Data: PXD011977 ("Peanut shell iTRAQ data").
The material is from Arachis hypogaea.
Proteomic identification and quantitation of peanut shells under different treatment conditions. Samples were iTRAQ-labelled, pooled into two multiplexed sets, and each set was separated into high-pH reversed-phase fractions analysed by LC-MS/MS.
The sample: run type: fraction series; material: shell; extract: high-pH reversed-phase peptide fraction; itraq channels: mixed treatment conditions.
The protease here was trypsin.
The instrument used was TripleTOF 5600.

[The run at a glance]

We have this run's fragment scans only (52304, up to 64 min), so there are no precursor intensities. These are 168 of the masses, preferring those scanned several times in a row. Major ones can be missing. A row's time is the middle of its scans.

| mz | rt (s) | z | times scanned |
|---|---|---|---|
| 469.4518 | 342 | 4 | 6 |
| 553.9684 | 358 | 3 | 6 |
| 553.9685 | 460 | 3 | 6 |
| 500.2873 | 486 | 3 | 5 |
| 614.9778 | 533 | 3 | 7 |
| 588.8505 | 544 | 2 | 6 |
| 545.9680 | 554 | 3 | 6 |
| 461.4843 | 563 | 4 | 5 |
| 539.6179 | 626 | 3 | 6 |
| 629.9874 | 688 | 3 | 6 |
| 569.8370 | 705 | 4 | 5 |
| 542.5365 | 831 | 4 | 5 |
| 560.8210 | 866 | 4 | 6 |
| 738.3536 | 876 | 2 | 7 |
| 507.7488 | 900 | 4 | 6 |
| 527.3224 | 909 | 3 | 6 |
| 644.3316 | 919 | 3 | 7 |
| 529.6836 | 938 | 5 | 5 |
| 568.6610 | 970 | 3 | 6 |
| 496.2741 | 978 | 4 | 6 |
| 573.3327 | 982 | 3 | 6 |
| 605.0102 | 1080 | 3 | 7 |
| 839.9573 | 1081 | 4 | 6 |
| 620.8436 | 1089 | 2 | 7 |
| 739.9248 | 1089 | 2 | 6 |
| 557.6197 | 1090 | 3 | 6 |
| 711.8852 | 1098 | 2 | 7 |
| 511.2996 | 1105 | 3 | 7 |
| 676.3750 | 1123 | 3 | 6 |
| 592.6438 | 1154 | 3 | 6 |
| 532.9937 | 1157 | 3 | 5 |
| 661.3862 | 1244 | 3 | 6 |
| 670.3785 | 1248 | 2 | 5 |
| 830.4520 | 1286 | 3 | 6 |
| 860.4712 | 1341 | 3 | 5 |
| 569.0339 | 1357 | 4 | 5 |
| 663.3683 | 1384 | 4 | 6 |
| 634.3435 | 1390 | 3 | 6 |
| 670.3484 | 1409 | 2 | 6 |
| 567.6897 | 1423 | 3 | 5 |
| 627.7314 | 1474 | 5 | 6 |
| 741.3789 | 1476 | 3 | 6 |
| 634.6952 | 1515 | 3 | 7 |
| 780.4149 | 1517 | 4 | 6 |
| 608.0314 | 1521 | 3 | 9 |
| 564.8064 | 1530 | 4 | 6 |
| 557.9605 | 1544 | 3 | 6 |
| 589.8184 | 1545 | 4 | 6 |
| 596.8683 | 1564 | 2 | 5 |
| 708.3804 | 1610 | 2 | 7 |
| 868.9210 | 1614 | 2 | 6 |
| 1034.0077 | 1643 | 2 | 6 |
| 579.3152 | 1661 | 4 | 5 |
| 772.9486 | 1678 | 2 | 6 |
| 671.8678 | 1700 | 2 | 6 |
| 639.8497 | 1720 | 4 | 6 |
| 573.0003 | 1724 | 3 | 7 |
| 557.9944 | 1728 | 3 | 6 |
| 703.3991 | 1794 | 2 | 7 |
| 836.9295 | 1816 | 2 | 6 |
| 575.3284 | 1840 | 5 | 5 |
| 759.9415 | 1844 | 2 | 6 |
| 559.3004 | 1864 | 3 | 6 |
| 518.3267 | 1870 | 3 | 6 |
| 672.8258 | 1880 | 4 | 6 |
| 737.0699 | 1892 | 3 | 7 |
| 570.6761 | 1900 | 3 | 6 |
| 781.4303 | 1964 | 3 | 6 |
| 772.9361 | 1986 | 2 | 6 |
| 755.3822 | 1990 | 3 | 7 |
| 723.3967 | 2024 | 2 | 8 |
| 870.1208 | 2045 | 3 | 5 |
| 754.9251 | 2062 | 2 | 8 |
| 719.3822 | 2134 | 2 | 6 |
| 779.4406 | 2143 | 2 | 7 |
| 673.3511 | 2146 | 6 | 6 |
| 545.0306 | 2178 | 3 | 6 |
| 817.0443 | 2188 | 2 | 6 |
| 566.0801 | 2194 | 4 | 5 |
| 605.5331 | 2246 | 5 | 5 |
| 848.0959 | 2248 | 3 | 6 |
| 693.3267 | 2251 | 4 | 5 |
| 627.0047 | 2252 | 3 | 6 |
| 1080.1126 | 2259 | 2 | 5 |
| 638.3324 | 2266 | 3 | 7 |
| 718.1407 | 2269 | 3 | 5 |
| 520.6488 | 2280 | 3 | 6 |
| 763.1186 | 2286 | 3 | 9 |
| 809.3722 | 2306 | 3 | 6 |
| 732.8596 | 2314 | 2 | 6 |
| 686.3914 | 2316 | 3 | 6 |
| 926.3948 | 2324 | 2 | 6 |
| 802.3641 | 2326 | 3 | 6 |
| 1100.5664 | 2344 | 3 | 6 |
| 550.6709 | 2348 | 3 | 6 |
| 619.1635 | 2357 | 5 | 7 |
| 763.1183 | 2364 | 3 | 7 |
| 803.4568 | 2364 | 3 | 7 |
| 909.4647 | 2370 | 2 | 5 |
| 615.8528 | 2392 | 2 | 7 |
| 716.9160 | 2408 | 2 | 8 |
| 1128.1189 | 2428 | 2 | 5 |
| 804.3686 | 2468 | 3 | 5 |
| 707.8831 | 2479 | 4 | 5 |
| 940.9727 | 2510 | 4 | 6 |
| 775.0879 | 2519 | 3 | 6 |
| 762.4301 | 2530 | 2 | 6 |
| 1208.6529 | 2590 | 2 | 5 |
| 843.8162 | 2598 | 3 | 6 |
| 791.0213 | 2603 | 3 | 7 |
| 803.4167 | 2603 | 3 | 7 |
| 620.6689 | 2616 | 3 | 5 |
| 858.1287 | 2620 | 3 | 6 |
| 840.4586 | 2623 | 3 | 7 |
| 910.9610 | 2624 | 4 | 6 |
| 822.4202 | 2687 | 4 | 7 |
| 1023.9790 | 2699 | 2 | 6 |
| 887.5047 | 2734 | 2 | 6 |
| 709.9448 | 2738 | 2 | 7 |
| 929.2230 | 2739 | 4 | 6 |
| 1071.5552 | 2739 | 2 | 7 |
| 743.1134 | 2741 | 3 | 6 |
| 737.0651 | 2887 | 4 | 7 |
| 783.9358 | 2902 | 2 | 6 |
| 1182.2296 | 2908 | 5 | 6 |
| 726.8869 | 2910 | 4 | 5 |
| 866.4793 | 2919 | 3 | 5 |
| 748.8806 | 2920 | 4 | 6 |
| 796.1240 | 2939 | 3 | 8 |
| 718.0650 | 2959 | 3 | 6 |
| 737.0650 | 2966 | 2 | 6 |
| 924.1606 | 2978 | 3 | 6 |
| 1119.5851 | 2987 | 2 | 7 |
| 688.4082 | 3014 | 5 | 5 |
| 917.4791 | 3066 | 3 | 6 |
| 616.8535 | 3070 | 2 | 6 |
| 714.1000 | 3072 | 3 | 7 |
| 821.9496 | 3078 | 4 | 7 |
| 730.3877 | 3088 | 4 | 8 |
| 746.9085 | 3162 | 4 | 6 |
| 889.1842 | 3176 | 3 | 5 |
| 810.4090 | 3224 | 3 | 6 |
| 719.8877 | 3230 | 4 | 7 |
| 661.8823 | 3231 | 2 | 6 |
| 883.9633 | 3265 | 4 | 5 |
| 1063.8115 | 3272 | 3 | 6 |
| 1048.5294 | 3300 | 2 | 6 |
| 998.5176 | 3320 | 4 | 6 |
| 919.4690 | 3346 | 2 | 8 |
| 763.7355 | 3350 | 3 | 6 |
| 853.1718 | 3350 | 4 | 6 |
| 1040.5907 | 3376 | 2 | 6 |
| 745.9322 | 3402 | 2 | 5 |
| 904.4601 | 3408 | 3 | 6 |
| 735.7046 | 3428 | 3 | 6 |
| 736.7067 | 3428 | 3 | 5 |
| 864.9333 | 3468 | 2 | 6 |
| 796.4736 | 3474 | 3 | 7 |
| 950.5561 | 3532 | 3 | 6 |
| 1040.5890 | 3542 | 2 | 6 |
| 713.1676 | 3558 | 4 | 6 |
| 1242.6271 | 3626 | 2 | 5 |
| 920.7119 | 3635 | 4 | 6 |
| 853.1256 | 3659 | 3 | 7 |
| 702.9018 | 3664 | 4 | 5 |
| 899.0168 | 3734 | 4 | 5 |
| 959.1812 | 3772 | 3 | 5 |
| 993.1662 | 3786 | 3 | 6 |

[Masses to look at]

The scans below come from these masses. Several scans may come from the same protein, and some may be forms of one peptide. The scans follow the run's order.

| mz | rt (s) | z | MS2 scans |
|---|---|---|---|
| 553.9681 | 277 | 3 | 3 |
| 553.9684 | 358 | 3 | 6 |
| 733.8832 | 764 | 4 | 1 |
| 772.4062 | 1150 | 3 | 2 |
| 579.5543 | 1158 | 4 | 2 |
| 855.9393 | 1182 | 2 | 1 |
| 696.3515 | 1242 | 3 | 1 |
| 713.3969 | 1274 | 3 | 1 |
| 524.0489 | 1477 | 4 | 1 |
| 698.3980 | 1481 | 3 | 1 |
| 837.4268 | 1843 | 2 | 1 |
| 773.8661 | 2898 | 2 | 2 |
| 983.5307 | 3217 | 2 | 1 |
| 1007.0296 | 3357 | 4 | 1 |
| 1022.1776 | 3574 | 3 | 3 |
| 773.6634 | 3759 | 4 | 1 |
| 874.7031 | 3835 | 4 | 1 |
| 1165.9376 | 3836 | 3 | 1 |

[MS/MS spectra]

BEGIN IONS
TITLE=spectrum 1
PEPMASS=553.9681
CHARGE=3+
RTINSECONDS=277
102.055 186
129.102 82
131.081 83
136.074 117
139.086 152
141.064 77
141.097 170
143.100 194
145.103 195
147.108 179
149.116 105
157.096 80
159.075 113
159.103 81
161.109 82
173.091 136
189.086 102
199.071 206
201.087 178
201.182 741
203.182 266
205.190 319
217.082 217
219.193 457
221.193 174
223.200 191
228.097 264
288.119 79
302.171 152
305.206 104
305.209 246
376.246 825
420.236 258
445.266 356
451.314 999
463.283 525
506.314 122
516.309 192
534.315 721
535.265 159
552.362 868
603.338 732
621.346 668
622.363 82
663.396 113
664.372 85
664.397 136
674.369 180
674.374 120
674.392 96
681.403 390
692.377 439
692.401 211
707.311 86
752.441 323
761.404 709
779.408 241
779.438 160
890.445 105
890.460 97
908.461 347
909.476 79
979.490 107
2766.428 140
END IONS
Assignment: [iTRAQ8plex]-ASASASEAETK[iTRAQ8plex], probability 0.99
Protein: 26S proteasome non-ATPase regulatory subunit 4 homolog (Ahy_A01g003961, A0A445EUE2)
Assignments: y1 = 451.314; y2 = 552.362; b1 = 376.246; b4-H2O = 603.338; b3 = 534.315; b6-H2O = 761.404; b4 = 621.346; b2 = 463.283; b5 = 692.377; y3 = 681.403; b2-H2O = 445.266; b7 = 908.461; y4 = 752.441; cleaved tag = 305.209; b6 = 779.408; int(SE) = 217.082; int(SE-H2O) = 199.071; b3-H2O = 516.309; imm(E) = 102.055; int(EA) = 201.087; int(EA-CO) = 173.091; b5-H2O = 674.374; y3-H2O = 663.396; int(SA) = 159.075; b8 = 979.490; b7-H2O = 890.445; int(SE-CO) = 189.086; y3-NH3 = 664.372; int(SA-CO) = 131.081; int(ASE) = 288.119; int(SA-H2O) = 141.064

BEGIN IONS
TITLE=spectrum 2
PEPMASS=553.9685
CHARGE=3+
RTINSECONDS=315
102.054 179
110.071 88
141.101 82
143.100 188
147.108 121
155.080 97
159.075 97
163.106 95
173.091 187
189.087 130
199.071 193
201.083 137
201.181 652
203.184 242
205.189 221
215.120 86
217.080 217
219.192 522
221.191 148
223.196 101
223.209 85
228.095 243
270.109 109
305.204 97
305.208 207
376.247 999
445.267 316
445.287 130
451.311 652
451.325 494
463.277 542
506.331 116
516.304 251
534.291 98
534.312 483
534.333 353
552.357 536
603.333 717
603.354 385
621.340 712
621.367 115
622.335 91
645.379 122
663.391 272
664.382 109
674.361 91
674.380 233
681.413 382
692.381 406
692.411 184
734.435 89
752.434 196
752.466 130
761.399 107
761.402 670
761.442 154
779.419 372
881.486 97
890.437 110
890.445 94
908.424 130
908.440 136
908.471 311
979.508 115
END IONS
The same precursor as scan 1. Shared peaks include that scan's b5, b6, b7, b8, y1, y2, y3 and y4.
Assignment: [iTRAQ8plex]-ASASASEAETK[iTRAQ8plex], probability 0.99
Protein: 26S proteasome non-ATPase regulatory subunit 4 homolog (Ahy_A01g003961, A0A445EUE2)
Assignments: b1 = 376.247; b4-H2O = 603.333; b4 = 621.340; b6-H2O = 761.402; b2 = 463.277; y2 = 552.357; y1 = 451.325; b3 = 534.312; b5 = 692.381; y3 = 681.413; b6 = 779.419; b2-H2O = 445.267; b7 = 908.471; y3-H2O = 663.391; b3-H2O = 516.304; b5-H2O = 674.380; int(SE) = 217.080; cleaved tag = 305.208; y4 = 752.434; int(SE-H2O) = 199.071; imm(E) = 102.054; int(SE-CO) = 189.087; a3 = 506.331; b8 = 979.508; y3-NH3 = 664.382; y5 = 881.486; int(SA) = 159.075; b7-H2O = 890.445; y4-H2O = 734.435

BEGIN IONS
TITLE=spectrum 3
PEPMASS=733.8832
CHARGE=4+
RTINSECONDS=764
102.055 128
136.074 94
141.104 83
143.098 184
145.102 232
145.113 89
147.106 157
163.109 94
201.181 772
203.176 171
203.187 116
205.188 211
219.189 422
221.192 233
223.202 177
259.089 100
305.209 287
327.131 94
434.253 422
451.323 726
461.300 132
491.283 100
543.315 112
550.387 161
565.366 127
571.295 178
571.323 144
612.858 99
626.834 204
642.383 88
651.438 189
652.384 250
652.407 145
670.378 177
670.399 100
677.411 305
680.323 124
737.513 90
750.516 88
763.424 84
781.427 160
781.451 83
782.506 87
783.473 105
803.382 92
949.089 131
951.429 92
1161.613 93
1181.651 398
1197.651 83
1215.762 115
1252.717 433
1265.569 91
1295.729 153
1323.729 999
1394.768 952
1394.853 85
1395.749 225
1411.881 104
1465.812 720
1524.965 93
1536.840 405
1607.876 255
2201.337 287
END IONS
Assignment: [iTRAQ8plex]-K[iTRAQ8plex]GEEEAAAAAAAEGGTEESNK[iTRAQ8plex], probability 0.99
Protein: HMA domain-containing protein (Ahy_A03g012490, A0A445DTR0)
Assignments: b7 = 1323.729; b8 = 1394.768; y1 = 451.323; b9 = 1465.812; b6 = 1252.717; b10 = 1536.840; b5 = 1181.651; cleaved tag = 305.209; b11 = 1607.876; y3 = 652.384; y4 = 781.427; a7 = 1295.729; imm(E) = 102.055; y2 = 565.366; int(EE) = 259.089; b1 = 737.513; y4-H2O = 763.424

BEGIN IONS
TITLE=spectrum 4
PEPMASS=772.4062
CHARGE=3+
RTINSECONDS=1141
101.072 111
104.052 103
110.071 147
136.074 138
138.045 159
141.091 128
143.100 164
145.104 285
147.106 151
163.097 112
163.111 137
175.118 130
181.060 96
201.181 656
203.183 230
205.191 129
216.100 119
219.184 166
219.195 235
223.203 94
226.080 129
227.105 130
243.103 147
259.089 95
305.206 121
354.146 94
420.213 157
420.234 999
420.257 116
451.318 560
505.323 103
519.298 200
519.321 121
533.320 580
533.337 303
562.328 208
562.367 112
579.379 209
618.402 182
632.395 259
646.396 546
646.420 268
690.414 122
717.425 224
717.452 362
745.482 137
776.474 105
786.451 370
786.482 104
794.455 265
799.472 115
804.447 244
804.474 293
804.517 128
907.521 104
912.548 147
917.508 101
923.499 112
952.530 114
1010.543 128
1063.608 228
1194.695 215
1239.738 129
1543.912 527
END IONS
Assignment: [iTRAQ8plex]-DLLASMQNQSESQQK[iTRAQ8plex], probability 0.99
Protein: 26S proteasome non-ATPase regulatory subunit 4 homolog (Ahy_A01g003961, A0A445EUE2)
Assignments: b1 = 420.234; b2 = 533.320; y1 = 451.318; b4 = 717.452; b5 = 804.474; b3 = 646.420; y4 = 794.455; y2 = 579.379; a3 = 618.402; y6 = 1010.543; y3-NH3 = 690.414; y5 = 923.499; imm(Q) = 101.072; imm(M) = 104.052; a2 = 505.323; b6-H2O = 917.508

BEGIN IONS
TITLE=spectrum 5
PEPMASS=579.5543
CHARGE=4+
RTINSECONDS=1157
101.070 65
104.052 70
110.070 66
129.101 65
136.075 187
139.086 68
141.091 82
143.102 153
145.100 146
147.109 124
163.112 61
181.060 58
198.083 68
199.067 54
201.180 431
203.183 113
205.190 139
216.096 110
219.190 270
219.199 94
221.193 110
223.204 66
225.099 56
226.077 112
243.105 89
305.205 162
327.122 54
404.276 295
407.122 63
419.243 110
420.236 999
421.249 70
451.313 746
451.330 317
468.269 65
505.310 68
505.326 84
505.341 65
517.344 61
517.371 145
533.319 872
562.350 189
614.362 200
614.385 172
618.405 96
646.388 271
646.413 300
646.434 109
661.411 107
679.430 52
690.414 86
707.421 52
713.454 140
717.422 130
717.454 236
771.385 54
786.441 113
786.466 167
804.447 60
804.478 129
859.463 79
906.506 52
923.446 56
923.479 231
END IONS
The same neutral mass as scan 4, at another charge and at about the same time. Recurring here: that scan's b1, b2, b3, b4, b5 and y1.
Assignment: [iTRAQ8plex]-DLLASMQNQSESQQK[iTRAQ8plex], probability 0.99
Protein: 26S proteasome non-ATPase regulatory subunit 4 homolog (Ahy_A01g003961, A0A445EUE2)
Assignments: b1 = 420.236; b2 = 533.319; y1 = 451.313; b3 = 646.413; b4 = 717.454; y2-NH3 = 562.350; b5-H2O = 786.466; b5 = 804.478; a3 = 618.405; y3-NH3 = 690.414; a2 = 505.326; imm(M) = 104.052; imm(Q) = 101.070; y3 = 707.421

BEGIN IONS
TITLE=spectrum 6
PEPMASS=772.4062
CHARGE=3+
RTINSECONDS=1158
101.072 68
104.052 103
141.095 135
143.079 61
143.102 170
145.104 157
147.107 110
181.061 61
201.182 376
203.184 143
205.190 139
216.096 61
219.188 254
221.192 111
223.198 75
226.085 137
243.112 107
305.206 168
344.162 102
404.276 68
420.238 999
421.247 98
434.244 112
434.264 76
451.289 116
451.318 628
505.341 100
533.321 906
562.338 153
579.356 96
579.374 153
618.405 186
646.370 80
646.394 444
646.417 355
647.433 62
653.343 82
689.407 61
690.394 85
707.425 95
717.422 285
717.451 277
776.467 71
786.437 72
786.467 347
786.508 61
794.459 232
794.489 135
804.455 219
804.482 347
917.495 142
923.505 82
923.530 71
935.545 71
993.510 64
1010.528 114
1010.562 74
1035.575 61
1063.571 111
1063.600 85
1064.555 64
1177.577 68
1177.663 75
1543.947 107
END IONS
Same precursor as scan 4 and at about the same time. Recurring here: that scan's b3, b4, b5, y1, y2, y4, y5 and y6.
Assignment: [iTRAQ8plex]-DLLASMQNQSESQQK[iTRAQ8plex], probability 0.99
Protein: 26S proteasome non-ATPase regulatory subunit 4 homolog (Ahy_A01g003961, A0A445EUE2)
Assignments: b1 = 420.238; b2 = 533.321; y1 = 451.318; b3 = 646.417; b5-H2O = 786.467; b5 = 804.482; b4 = 717.451; y4 = 794.459; a3 = 618.405; y2 = 579.374; b6-H2O = 917.495; y6 = 1010.528; b7 = 1063.571; imm(M) = 104.052; y3 = 707.425; y5 = 923.505; y4-H2O = 776.467; imm(Q) = 101.072; y6-NH3 = 993.510; a7 = 1035.575; int(QS) = 216.096

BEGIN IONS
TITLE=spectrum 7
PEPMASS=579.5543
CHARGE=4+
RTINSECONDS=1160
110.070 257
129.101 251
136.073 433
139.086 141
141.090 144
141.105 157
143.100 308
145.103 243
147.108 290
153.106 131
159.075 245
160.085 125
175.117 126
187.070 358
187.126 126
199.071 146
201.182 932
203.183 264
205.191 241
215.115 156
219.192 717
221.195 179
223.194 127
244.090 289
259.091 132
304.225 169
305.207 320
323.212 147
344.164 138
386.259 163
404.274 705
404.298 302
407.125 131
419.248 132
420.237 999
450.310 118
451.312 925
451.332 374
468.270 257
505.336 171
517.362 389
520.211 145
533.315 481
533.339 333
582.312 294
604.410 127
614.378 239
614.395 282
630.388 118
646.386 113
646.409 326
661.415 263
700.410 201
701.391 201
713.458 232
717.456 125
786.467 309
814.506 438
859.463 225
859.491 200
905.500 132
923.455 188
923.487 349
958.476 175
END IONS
Same precursor as scan 5 and at about the same time. Recurring here: that scan's b1, b2, b3, b4 and y1.
Assignment: [iTRAQ8plex]-DLLASMQNQSESQQK[iTRAQ8plex], probability 0.90
Protein: 26S proteasome non-ATPase regulatory subunit 4 homolog (Ahy_A01g003961, A0A445EUE2)
Assignments: b1 = 420.237; y1 = 451.312; b2 = 533.315; y5 = 923.487; b3 = 646.409; b5-H2O = 786.467; a2 = 505.336; y5-H2O = 905.500; b4 = 717.456

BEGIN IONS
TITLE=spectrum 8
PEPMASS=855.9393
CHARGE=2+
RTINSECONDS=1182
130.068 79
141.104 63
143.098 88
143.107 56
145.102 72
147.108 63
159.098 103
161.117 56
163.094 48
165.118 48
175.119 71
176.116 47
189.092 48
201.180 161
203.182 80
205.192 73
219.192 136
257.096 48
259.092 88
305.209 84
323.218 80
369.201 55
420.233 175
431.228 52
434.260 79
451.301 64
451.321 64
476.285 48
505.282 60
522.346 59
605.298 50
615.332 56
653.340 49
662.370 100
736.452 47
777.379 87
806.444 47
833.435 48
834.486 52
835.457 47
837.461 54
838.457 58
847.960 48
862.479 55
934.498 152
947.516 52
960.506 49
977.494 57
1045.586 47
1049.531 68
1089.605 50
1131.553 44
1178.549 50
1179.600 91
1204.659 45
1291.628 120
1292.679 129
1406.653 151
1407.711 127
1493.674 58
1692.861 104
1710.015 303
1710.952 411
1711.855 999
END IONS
Assignment: [iTRAQ8plex]-DIEDVTEETVTR, probability 0.99
Protein: Terpene cyclase/mutase family member (Ahy_B10g102393, A0A444X1S1)
Assignments: b1 = 420.233; y8 = 934.498; y11 = 1291.628; b3 = 662.370; b4 = 777.379; y1 = 175.119; y9 = 1049.531; b6 = 977.494; y10 = 1178.549; y4 = 476.285

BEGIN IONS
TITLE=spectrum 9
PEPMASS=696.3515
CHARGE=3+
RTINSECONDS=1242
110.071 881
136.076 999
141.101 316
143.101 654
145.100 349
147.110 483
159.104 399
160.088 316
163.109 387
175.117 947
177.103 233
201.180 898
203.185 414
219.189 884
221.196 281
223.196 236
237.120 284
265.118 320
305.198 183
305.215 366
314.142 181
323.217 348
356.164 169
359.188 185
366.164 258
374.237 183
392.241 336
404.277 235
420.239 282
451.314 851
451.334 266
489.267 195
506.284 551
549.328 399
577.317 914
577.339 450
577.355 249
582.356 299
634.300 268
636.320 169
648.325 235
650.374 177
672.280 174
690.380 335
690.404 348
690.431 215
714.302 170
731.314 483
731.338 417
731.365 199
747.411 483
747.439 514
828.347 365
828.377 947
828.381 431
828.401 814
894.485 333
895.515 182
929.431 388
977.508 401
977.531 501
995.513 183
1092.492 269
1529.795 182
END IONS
Assignment: [iTRAQ8plex]-SGGALGFTYTPPTNEDR, probability 0.99
Protein: AAA+ ATPase domain-containing protein (Ahy_A07g032903, A0A445C7Y3)
Assignments: imm(Y) = 136.076; y1 = 175.117; b4 = 577.317; b3 = 506.284; b6 = 747.439; b8-H2O = 977.531; y7 = 828.381; y6 = 731.338; a4 = 549.328; y8 = 929.431; b5 = 690.404; b1 = 392.241; b7 = 894.485; y9 = 1092.492; y6++ = 366.164; y6-NH3 = 714.302

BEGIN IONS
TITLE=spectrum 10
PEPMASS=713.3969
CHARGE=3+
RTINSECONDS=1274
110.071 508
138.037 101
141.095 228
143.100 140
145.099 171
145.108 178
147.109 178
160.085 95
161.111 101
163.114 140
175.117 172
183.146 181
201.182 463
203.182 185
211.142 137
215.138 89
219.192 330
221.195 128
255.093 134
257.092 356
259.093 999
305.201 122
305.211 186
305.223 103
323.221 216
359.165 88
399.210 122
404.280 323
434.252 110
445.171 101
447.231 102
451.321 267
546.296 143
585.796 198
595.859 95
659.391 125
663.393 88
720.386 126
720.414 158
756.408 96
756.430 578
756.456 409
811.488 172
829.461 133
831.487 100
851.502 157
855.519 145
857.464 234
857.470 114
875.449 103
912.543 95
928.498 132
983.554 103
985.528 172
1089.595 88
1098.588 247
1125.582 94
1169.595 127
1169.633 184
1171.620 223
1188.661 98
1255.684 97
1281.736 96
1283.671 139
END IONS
Assignment: [iTRAQ8plex]-VMQGHAGANLVPLVASNR, probability 0.99
Protein: N-carbamoylputrescine amidase (Ahy_B02g060947, A0A445AJN7)
Assignments: y7 = 756.430; imm(H) = 110.071; b1 = 404.280; b5 = 857.464; b9++ = 585.796; cleaved tag = 305.211; y1 = 175.117; b7 = 985.528; b4 = 720.414; y8 = 855.519; y5 = 546.296; b10 = 1283.671; a5 = 829.461; b6 = 928.498; y6 = 659.391; y4 = 447.231; a10 = 1255.684; y13 = 1281.736; y3-NH3 = 359.165; b3 = 663.393

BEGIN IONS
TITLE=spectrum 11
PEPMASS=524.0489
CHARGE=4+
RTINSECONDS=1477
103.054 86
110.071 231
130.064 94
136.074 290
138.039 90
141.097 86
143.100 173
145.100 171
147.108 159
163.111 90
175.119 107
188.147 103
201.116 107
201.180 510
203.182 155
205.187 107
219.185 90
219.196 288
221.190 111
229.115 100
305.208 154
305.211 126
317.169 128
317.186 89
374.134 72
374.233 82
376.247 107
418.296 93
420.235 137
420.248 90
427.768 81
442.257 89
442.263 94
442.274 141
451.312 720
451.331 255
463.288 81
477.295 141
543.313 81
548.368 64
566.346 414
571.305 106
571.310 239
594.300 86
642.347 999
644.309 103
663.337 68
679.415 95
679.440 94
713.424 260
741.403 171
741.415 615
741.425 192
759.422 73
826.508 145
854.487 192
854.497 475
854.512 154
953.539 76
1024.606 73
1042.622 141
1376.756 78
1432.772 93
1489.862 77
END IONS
Assignment: [iTRAQ8plex]-HEAVLVAQFDLDK[iTRAQ8plex], probability 0.99
Protein: N-carbamoylputrescine amidase (Ahy_B02g060947, A0A445AJN7)
Assignments: b3 = 642.347; y1 = 451.312; b4 = 741.415; b5 = 854.497; y2 = 566.346; a4 = 713.424; b2 = 571.310; imm(H) = 110.071; a5 = 826.508; b1 = 442.274; b6++ = 477.295; cleaved tag = 305.211; y3 = 679.440; a2 = 543.313; b7 = 1024.606

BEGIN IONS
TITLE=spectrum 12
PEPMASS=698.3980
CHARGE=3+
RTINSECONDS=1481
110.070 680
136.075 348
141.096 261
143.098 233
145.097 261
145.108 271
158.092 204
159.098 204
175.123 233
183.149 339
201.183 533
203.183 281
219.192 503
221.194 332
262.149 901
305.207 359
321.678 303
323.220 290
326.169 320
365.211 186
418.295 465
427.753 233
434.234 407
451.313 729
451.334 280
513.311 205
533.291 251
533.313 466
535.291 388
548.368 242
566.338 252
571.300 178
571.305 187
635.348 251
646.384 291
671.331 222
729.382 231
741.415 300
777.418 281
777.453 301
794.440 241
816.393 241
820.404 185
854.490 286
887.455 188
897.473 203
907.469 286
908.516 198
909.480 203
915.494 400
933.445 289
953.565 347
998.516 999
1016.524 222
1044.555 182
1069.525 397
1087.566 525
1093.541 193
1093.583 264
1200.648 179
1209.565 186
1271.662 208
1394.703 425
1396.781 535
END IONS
The same neutral mass as scan 11, at another charge and at about the same time. Shared peaks include scan 11's b2, b4, b5, y1 and y2.
Assignment: [iTRAQ8plex]-HEAVLVAQFDLDK[iTRAQ8plex], probability 0.99
Protein: N-carbamoylputrescine amidase (Ahy_B02g060947, A0A445AJN7)
Assignments: y1 = 451.313; imm(H) = 110.070; y6++ = 535.291; b6 = 953.565; b3++ = 321.678; b4 = 741.415; b5 = 854.490; y4-NH3 = 777.418; y2 = 566.338; y4 = 794.440; b5++ = 427.753; b2 = 571.305
Probable second peptide in the scan: [iTRAQ8plex]-AHTDSVTAIATPIDNSDMIVTASR (4+, m/z 698.36): y2 = 262.149; y4 = 434.234; y6 = 646.384; b4 = 729.382; b7 = 1016.524; b8 = 1087.566; b9 = 1200.648

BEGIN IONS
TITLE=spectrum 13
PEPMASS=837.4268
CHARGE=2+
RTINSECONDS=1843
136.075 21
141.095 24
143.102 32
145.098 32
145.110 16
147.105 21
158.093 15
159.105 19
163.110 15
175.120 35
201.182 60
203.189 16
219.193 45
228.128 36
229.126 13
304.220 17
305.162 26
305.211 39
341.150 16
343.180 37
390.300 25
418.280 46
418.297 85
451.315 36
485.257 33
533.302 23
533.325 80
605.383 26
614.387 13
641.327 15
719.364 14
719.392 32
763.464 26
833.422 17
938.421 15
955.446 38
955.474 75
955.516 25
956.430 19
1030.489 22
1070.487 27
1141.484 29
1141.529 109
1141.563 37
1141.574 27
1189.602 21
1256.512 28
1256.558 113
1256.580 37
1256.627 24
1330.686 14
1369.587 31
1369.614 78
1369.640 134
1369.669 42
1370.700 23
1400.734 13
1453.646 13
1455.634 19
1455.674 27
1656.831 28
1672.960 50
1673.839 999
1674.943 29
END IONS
Assignment: [iTRAQ8plex]-IDADNLNEYFR, probability 0.99
Protein: HotDog ACOT-type domain-containing protein (Ahy_B04g073565, A0A444ZQQ0)
Assignments: prec = 1673.839; y10 = 1256.558; y9 = 1141.529; b1 = 418.297; b2 = 533.325; y7 = 955.474; cleaved tag = 305.211; y1 = 175.120; y3 = 485.257; b4 = 719.392; y8 = 1070.487; y2-NH3 = 305.162; a1 = 390.300; b8 = 1189.602; imm(Y) = 136.075; b5 = 833.422; y1-NH3 = 158.093

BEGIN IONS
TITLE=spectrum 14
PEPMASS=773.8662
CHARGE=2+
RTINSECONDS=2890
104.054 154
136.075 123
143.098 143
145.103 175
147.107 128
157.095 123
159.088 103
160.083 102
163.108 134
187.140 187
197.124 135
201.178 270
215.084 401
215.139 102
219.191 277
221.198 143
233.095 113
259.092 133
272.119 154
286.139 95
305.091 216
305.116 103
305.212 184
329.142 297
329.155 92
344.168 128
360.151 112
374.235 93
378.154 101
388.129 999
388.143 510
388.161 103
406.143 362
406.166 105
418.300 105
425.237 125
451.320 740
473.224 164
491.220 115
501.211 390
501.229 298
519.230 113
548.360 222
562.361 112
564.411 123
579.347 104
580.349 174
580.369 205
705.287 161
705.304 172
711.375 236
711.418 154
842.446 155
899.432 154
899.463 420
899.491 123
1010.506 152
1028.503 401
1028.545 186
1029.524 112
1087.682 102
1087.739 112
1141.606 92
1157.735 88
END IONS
Assignment: [Acetyl]-MMTIEGMMEK[iTRAQ8plex], probability 0.99
Protein: Serine/threonine-protein phosphatase (Ahy_B06g081005, A0A444YJY2)
Assignments: b3-H2O = 388.129; y1 = 451.320; y5 = 899.463; y6 = 1028.503; b4-H2O = 501.211; b3 = 406.143; y2 = 580.369; cleaved tag = 305.212; b6 = 705.287; y4 = 842.446; imm(M) = 104.054; y6-H2O = 1010.506; b4 = 519.230; y2-H2O = 562.361; a3 = 378.154; y7 = 1141.606

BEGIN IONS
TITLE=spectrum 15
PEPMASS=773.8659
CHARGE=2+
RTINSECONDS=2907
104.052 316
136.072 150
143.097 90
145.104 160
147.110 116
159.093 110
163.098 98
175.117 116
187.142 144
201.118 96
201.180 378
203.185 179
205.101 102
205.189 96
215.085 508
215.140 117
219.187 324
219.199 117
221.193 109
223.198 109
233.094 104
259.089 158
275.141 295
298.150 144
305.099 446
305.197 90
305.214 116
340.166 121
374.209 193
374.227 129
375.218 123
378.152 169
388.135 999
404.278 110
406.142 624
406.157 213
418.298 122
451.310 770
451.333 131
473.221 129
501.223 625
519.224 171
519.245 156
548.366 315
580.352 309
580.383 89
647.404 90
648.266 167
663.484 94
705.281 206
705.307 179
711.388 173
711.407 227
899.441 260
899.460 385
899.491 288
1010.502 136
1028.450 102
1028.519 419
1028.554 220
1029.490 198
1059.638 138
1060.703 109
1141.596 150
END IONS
The same precursor as scan 14 and at about the same time. Recurring here: that scan's b3, b4, y1, y5, y6 and y7.
Assignment: [Acetyl]-MMTIEGMMEK[iTRAQ8plex], probability 0.99
Protein: Serine/threonine-protein phosphatase (Ahy_B06g081005, A0A444YJY2)
Assignments: b3-H2O = 388.135; y1 = 451.310; b4-H2O = 501.223; b3 = 406.142; int(MT-H2O) = 215.085; b2 = 305.099; y6 = 1028.519; y5 = 899.460; imm(M) = 104.052; y2 = 580.352; y3 = 711.407; b6 = 705.307; b4 = 519.224; a3 = 378.152; b5 = 648.266; y7 = 1141.596; int(TI-CO) = 187.142; y6-H2O = 1010.502; int(TI) = 215.140; cleaved tag = 305.214; int(MT) = 233.094; int(MT-CO) = 205.101

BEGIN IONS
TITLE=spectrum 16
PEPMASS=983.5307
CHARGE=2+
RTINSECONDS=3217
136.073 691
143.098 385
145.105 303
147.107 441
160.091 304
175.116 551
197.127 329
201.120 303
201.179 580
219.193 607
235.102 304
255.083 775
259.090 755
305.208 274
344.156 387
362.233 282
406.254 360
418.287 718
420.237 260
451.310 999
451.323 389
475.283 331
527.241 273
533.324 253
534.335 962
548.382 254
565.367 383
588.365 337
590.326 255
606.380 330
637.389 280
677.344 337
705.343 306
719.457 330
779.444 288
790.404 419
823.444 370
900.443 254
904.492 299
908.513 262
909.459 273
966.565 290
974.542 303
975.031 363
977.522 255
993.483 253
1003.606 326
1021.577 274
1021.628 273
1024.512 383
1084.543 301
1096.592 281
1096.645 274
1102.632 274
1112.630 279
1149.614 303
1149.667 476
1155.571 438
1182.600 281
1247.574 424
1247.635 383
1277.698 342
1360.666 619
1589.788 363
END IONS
Assignment: [iTRAQ8plex]-TSIIYNFSSDFVLR, probability 0.99
Protein: HotDog ACOT-type domain-containing protein (Ahy_B04g073565, A0A444ZQQ0)
Assignments: y4 = 534.335; imm(Y) = 136.073; y11 = 1360.666; y1 = 175.116; y10 = 1247.574; y7 = 823.444; prec-NH3++ = 975.031; b1 = 406.254; b3-H2O = 588.365; b2-H2O = 475.283; b3 = 606.380; b4 = 719.457; prec-H2O++ = 974.542; y9 = 1084.543; cleaved tag = 305.208

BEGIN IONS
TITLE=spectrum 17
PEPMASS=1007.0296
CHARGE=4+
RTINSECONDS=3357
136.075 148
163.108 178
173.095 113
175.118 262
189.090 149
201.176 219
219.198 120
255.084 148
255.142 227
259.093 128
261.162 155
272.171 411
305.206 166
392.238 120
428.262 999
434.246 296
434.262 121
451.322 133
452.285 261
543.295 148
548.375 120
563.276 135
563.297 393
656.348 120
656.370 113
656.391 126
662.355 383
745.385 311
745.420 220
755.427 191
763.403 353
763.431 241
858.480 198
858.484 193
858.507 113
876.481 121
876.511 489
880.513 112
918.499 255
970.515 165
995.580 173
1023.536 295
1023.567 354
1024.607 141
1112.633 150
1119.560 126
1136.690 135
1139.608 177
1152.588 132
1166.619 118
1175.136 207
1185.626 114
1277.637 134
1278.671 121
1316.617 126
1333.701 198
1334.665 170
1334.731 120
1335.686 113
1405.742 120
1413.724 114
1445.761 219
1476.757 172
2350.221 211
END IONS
Assignment: [iTRAQ8plex]-EEVTLFLGN[Deamidated]AGTAMRPLTAAVTAAGGNTSYVLDGVPR, probability 0.65; alternatively [iTRAQ8plex]-EEVTLFLGNAGTAMRPLTAAVTAAGGNTSYVLDGVPR selected as M+1, probability 0.15
The 1 Da shift has two readings: isotope or deamidation.
Protein: 3-phosphoshikimate 1-carboxyvinyltransferase (Ahy_A02g005399, A0A445E6M8)
Assignments, taking the likeliest candidate: y4 = 428.262; b5 = 876.511; y2 = 272.171; b2 = 563.297; b3 = 662.355; b6 = 1023.567; b4 = 763.403; y1 = 175.118; y8 = 918.499; y2-NH3 = 255.142; b20++ = 1175.136; b5-H2O = 858.484; y7 = 755.427; b19++ = 1139.608; y15 = 1476.757; y13 = 1334.665; imm(Y) = 136.075; y5 = 543.295; y12 = 1277.637; b1 = 434.262; b20-NH3++ = 1166.619; y6 = 656.370

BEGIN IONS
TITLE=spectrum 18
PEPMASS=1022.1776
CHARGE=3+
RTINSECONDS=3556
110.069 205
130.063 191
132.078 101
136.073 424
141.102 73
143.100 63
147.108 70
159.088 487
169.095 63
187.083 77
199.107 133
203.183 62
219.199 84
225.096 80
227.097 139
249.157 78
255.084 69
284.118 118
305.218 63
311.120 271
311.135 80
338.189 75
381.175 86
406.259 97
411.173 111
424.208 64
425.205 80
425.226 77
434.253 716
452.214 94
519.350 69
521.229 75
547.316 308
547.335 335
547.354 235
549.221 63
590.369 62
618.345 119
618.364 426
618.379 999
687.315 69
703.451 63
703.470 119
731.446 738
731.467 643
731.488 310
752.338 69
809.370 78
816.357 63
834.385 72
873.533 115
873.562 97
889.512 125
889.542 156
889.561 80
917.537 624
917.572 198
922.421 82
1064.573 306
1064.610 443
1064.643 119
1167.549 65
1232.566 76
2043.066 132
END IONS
Assignment: [iTRAQ8plex]-EIALWFPEGPANWQSSLHSWIYE, probability 0.90
Protein: Nucleoside diphosphate kinase (Ahy_A09g045992, Q45W80)
Assignments: b3 = 618.379; b1 = 434.253; b4 = 731.467; b5 = 917.537; b6 = 1064.610; imm(Y) = 136.073; b2 = 547.335; y2 = 311.120; imm(H) = 110.069; a5 = 889.542; a4 = 703.470; a1 = 406.259; int(PEGPA) = 452.214; int(PEGP) = 381.175; int(HS) = 225.096; y10-NH3 = 1232.566; int(PA-CO) = 141.102; y6 = 834.385; a2 = 519.350; y19++ = 1167.549; y3 = 424.208; y6-H2O = 816.357; int(PA) = 169.095

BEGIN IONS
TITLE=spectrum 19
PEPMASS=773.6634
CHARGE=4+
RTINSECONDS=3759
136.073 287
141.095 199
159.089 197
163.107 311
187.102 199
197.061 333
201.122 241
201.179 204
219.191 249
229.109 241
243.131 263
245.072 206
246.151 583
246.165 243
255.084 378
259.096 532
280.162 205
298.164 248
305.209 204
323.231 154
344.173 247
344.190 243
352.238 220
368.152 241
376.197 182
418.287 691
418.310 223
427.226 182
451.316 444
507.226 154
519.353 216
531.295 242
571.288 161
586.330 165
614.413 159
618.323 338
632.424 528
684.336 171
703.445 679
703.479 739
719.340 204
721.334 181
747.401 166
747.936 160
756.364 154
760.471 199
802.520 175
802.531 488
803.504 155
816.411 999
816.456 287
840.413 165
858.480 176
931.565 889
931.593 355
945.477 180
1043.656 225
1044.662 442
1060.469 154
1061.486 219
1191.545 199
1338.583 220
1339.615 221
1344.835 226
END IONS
Assignment: [iTRAQ8plex]-LTIAIELVAN[Deamidated]PSIIFMDEPTSGLDAR, probability 0.35; alternatively [iTRAQ8plex]-LTIAIELVANPSIIFMDEPTSGLDAR selected as M+1, probability 0.10
The 1 Da shift has two readings: isotope or deamidation.
Protein: a variant or close relative of ABC transporter G family member (Ahy_B09g098722, A0A444XRX1), if the peptide is right
Assignments, taking the likeliest candidate: y8 = 816.411; b4 = 703.479; y2 = 246.151; b3 = 632.424; y6 = 618.323; y5 = 531.295; y12 = 1338.583; b2 = 519.353; y11 = 1191.545; y9 = 945.477; b3-H2O = 614.413

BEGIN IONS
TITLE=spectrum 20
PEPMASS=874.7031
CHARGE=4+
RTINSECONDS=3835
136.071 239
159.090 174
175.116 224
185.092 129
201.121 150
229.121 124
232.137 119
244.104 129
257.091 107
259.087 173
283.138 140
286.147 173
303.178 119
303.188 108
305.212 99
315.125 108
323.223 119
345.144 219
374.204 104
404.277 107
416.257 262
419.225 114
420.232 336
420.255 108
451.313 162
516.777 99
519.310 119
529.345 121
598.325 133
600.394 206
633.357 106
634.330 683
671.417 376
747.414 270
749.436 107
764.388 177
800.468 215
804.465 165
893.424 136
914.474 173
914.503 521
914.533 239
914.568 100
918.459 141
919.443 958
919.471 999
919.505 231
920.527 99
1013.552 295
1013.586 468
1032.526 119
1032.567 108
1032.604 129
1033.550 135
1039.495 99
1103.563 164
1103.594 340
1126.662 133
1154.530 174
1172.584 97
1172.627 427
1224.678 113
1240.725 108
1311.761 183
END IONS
Assignment: [iTRAQ8plex]-DVDLGDIASMTTGFTGADLANLVNEAALLAGR, probability 0.99
Protein: AAA+ ATPase domain-containing protein (Ahy_A07g032903, A0A445C7Y3)
Assignments: b6 = 919.471; b3 = 634.330; y9 = 914.503; y10 = 1013.586; b9-H2O = 1172.627; y7 = 671.417; b8 = 1103.594; b1 = 420.232; b4 = 747.414; y4 = 416.257; y1 = 175.116; int(TGAD) = 345.144; y8 = 800.468; y6 = 600.394; y13 = 1311.761; y3-NH3 = 286.147; y11 = 1126.662; int(DL) = 229.121; y5 = 529.345; y2 = 232.137; y3 = 303.178; b2 = 519.310; b7 = 1032.567; y12 = 1240.725; cleaved tag = 305.212

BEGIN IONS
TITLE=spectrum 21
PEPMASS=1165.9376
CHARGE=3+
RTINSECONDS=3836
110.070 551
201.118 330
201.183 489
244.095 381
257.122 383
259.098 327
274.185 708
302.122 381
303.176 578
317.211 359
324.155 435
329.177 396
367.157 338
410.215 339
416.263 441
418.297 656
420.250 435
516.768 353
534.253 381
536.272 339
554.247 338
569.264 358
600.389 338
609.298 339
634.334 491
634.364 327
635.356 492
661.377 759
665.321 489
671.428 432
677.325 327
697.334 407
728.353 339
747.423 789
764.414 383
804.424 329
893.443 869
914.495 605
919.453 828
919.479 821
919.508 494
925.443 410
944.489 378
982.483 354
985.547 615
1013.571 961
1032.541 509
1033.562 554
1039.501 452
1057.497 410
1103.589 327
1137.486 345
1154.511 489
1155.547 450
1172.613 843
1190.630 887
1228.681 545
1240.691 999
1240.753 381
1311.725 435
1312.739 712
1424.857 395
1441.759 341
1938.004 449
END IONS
Same neutral mass as scan 20, at another charge and at about the same time. Shared peaks include scan 20's b6, b8, y3, y4, y6, y7, y9 and y10.
Assignment: [iTRAQ8plex]-DVDLGDIASMTTGFTGADLANLVNEAALLAGR, probability 0.90
Protein: AAA+ ATPase domain-containing protein (Ahy_A07g032903, A0A445C7Y3)
Assignments: y12 = 1240.691; y10 = 1013.571; b9 = 1190.630; b9-H2O = 1172.613; b6 = 919.479; b4 = 747.423; y9 = 914.495; y3 = 303.176; b7 = 1032.541; b3 = 634.334; y4 = 416.263; y13 = 1311.725; y7 = 671.428; int(GAD) = 244.095; y6 = 600.389; b5 = 804.424; b8 = 1103.589

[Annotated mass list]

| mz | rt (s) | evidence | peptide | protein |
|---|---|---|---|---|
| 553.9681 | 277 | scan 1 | [iTRAQ8plex]-ASASASEAETK[iTRAQ8plex] | 26S proteasome non-ATPase regulatory subunit 4 homolog (A0A445EUE2) |
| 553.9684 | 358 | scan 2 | [iTRAQ8plex]-ASASASEAETK[iTRAQ8plex] | 26S proteasome non-ATPase regulatory subunit 4 homolog (A0A445EUE2) |
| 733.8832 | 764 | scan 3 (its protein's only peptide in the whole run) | [iTRAQ8plex]-K[iTRAQ8plex]GEEEAAAAAAAEGGTEESNK[iTRAQ8plex] | HMA domain-containing protein (A0A445DTR0) (rests on one peptide) |
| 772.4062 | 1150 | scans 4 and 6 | [iTRAQ8plex]-DLLASMQNQSESQQK[iTRAQ8plex] | 26S proteasome non-ATPase regulatory subunit 4 homolog (A0A445EUE2) |
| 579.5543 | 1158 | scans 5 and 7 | [iTRAQ8plex]-DLLASMQNQSESQQK[iTRAQ8plex] | 26S proteasome non-ATPase regulatory subunit 4 homolog (A0A445EUE2) |
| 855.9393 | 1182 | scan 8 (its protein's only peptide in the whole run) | [iTRAQ8plex]-DIEDVTEETVTR | Terpene cyclase/mutase family member (A0A444X1S1) (rests on one peptide) |
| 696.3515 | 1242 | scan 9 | [iTRAQ8plex]-SGGALGFTYTPPTNEDR | AAA+ ATPase domain-containing protein (A0A445C7Y3) |
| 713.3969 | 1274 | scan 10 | [iTRAQ8plex]-VMQGHAGANLVPLVASNR | N-carbamoylputrescine amidase (A0A445AJN7) |
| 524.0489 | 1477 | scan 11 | [iTRAQ8plex]-HEAVLVAQFDLDK[iTRAQ8plex] | N-carbamoylputrescine amidase (A0A445AJN7) |
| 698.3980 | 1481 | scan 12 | [iTRAQ8plex]-HEAVLVAQFDLDK[iTRAQ8plex] | N-carbamoylputrescine amidase (A0A445AJN7) |
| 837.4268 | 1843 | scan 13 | [iTRAQ8plex]-IDADNLNEYFR | HotDog ACOT-type domain-containing protein (A0A444ZQQ0) |
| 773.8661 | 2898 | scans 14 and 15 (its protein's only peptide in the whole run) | [Acetyl]-MMTIEGMMEK[iTRAQ8plex] | Serine/threonine-protein phosphatase (A0A444YJY2) (rests on one peptide) |
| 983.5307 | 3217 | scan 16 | [iTRAQ8plex]-TSIIYNFSSDFVLR | HotDog ACOT-type domain-containing protein (A0A444ZQQ0) |
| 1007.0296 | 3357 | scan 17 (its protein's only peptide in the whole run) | [iTRAQ8plex]-EEVTLFLGN[Deamidated]AGTAMRPLTAAVTAAGGNTSYVLDGVPR (uncertain) | 3-phosphoshikimate 1-carboxyvinyltransferase (A0A445E6M8) (rests on one peptide) |
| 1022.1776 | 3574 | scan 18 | [iTRAQ8plex]-EIALWFPEGPANWQSSLHSWIYE | Nucleoside diphosphate kinase (Q45W80) |
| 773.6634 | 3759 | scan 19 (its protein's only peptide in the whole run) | [iTRAQ8plex]-LTIAIELVAN[Deamidated]PSIIFMDEPTSGLDAR (only a guess) | a variant or close relative of ABC transporter G family member (A0A444XRX1), if the peptide is right (rests on one peptide) |
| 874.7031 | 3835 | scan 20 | [iTRAQ8plex]-DVDLGDIASMTTGFTGADLANLVNEAALLAGR | AAA+ ATPase domain-containing protein (A0A445C7Y3) |
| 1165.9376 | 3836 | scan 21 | [iTRAQ8plex]-DVDLGDIASMTTGFTGADLANLVNEAALLAGR | AAA+ ATPase domain-containing protein (A0A445C7Y3) |

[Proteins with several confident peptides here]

- Scans 1, 2, 4, 5, 6 and 7: 2 peptides of 26S proteasome non-ATPase regulatory subunit 4 homolog (Ahy_A01g003961, A0A445EUE2). These scans cover residues 275-285 and 379-393 of its 406 residues.
- Scans 9, 20 and 21: 2 peptides of AAA+ ATPase domain-containing protein (Ahy_A07g032903, A0A445C7Y3). These scans cover residues 546-577 and 647-663 of its 831 residues.
- Scans 10, 11 and 12: 2 peptides of N-carbamoylputrescine amidase (Ahy_B02g060947, A0A445AJN7). These scans cover residues 232-249 and 287-299 of its 882 residues.
- Scans 13 and 16: 2 peptides of HotDog ACOT-type domain-containing protein (Ahy_B04g073565, A0A444ZQQ0). These scans cover residues 98-111 and 440-450 of its 451 residues.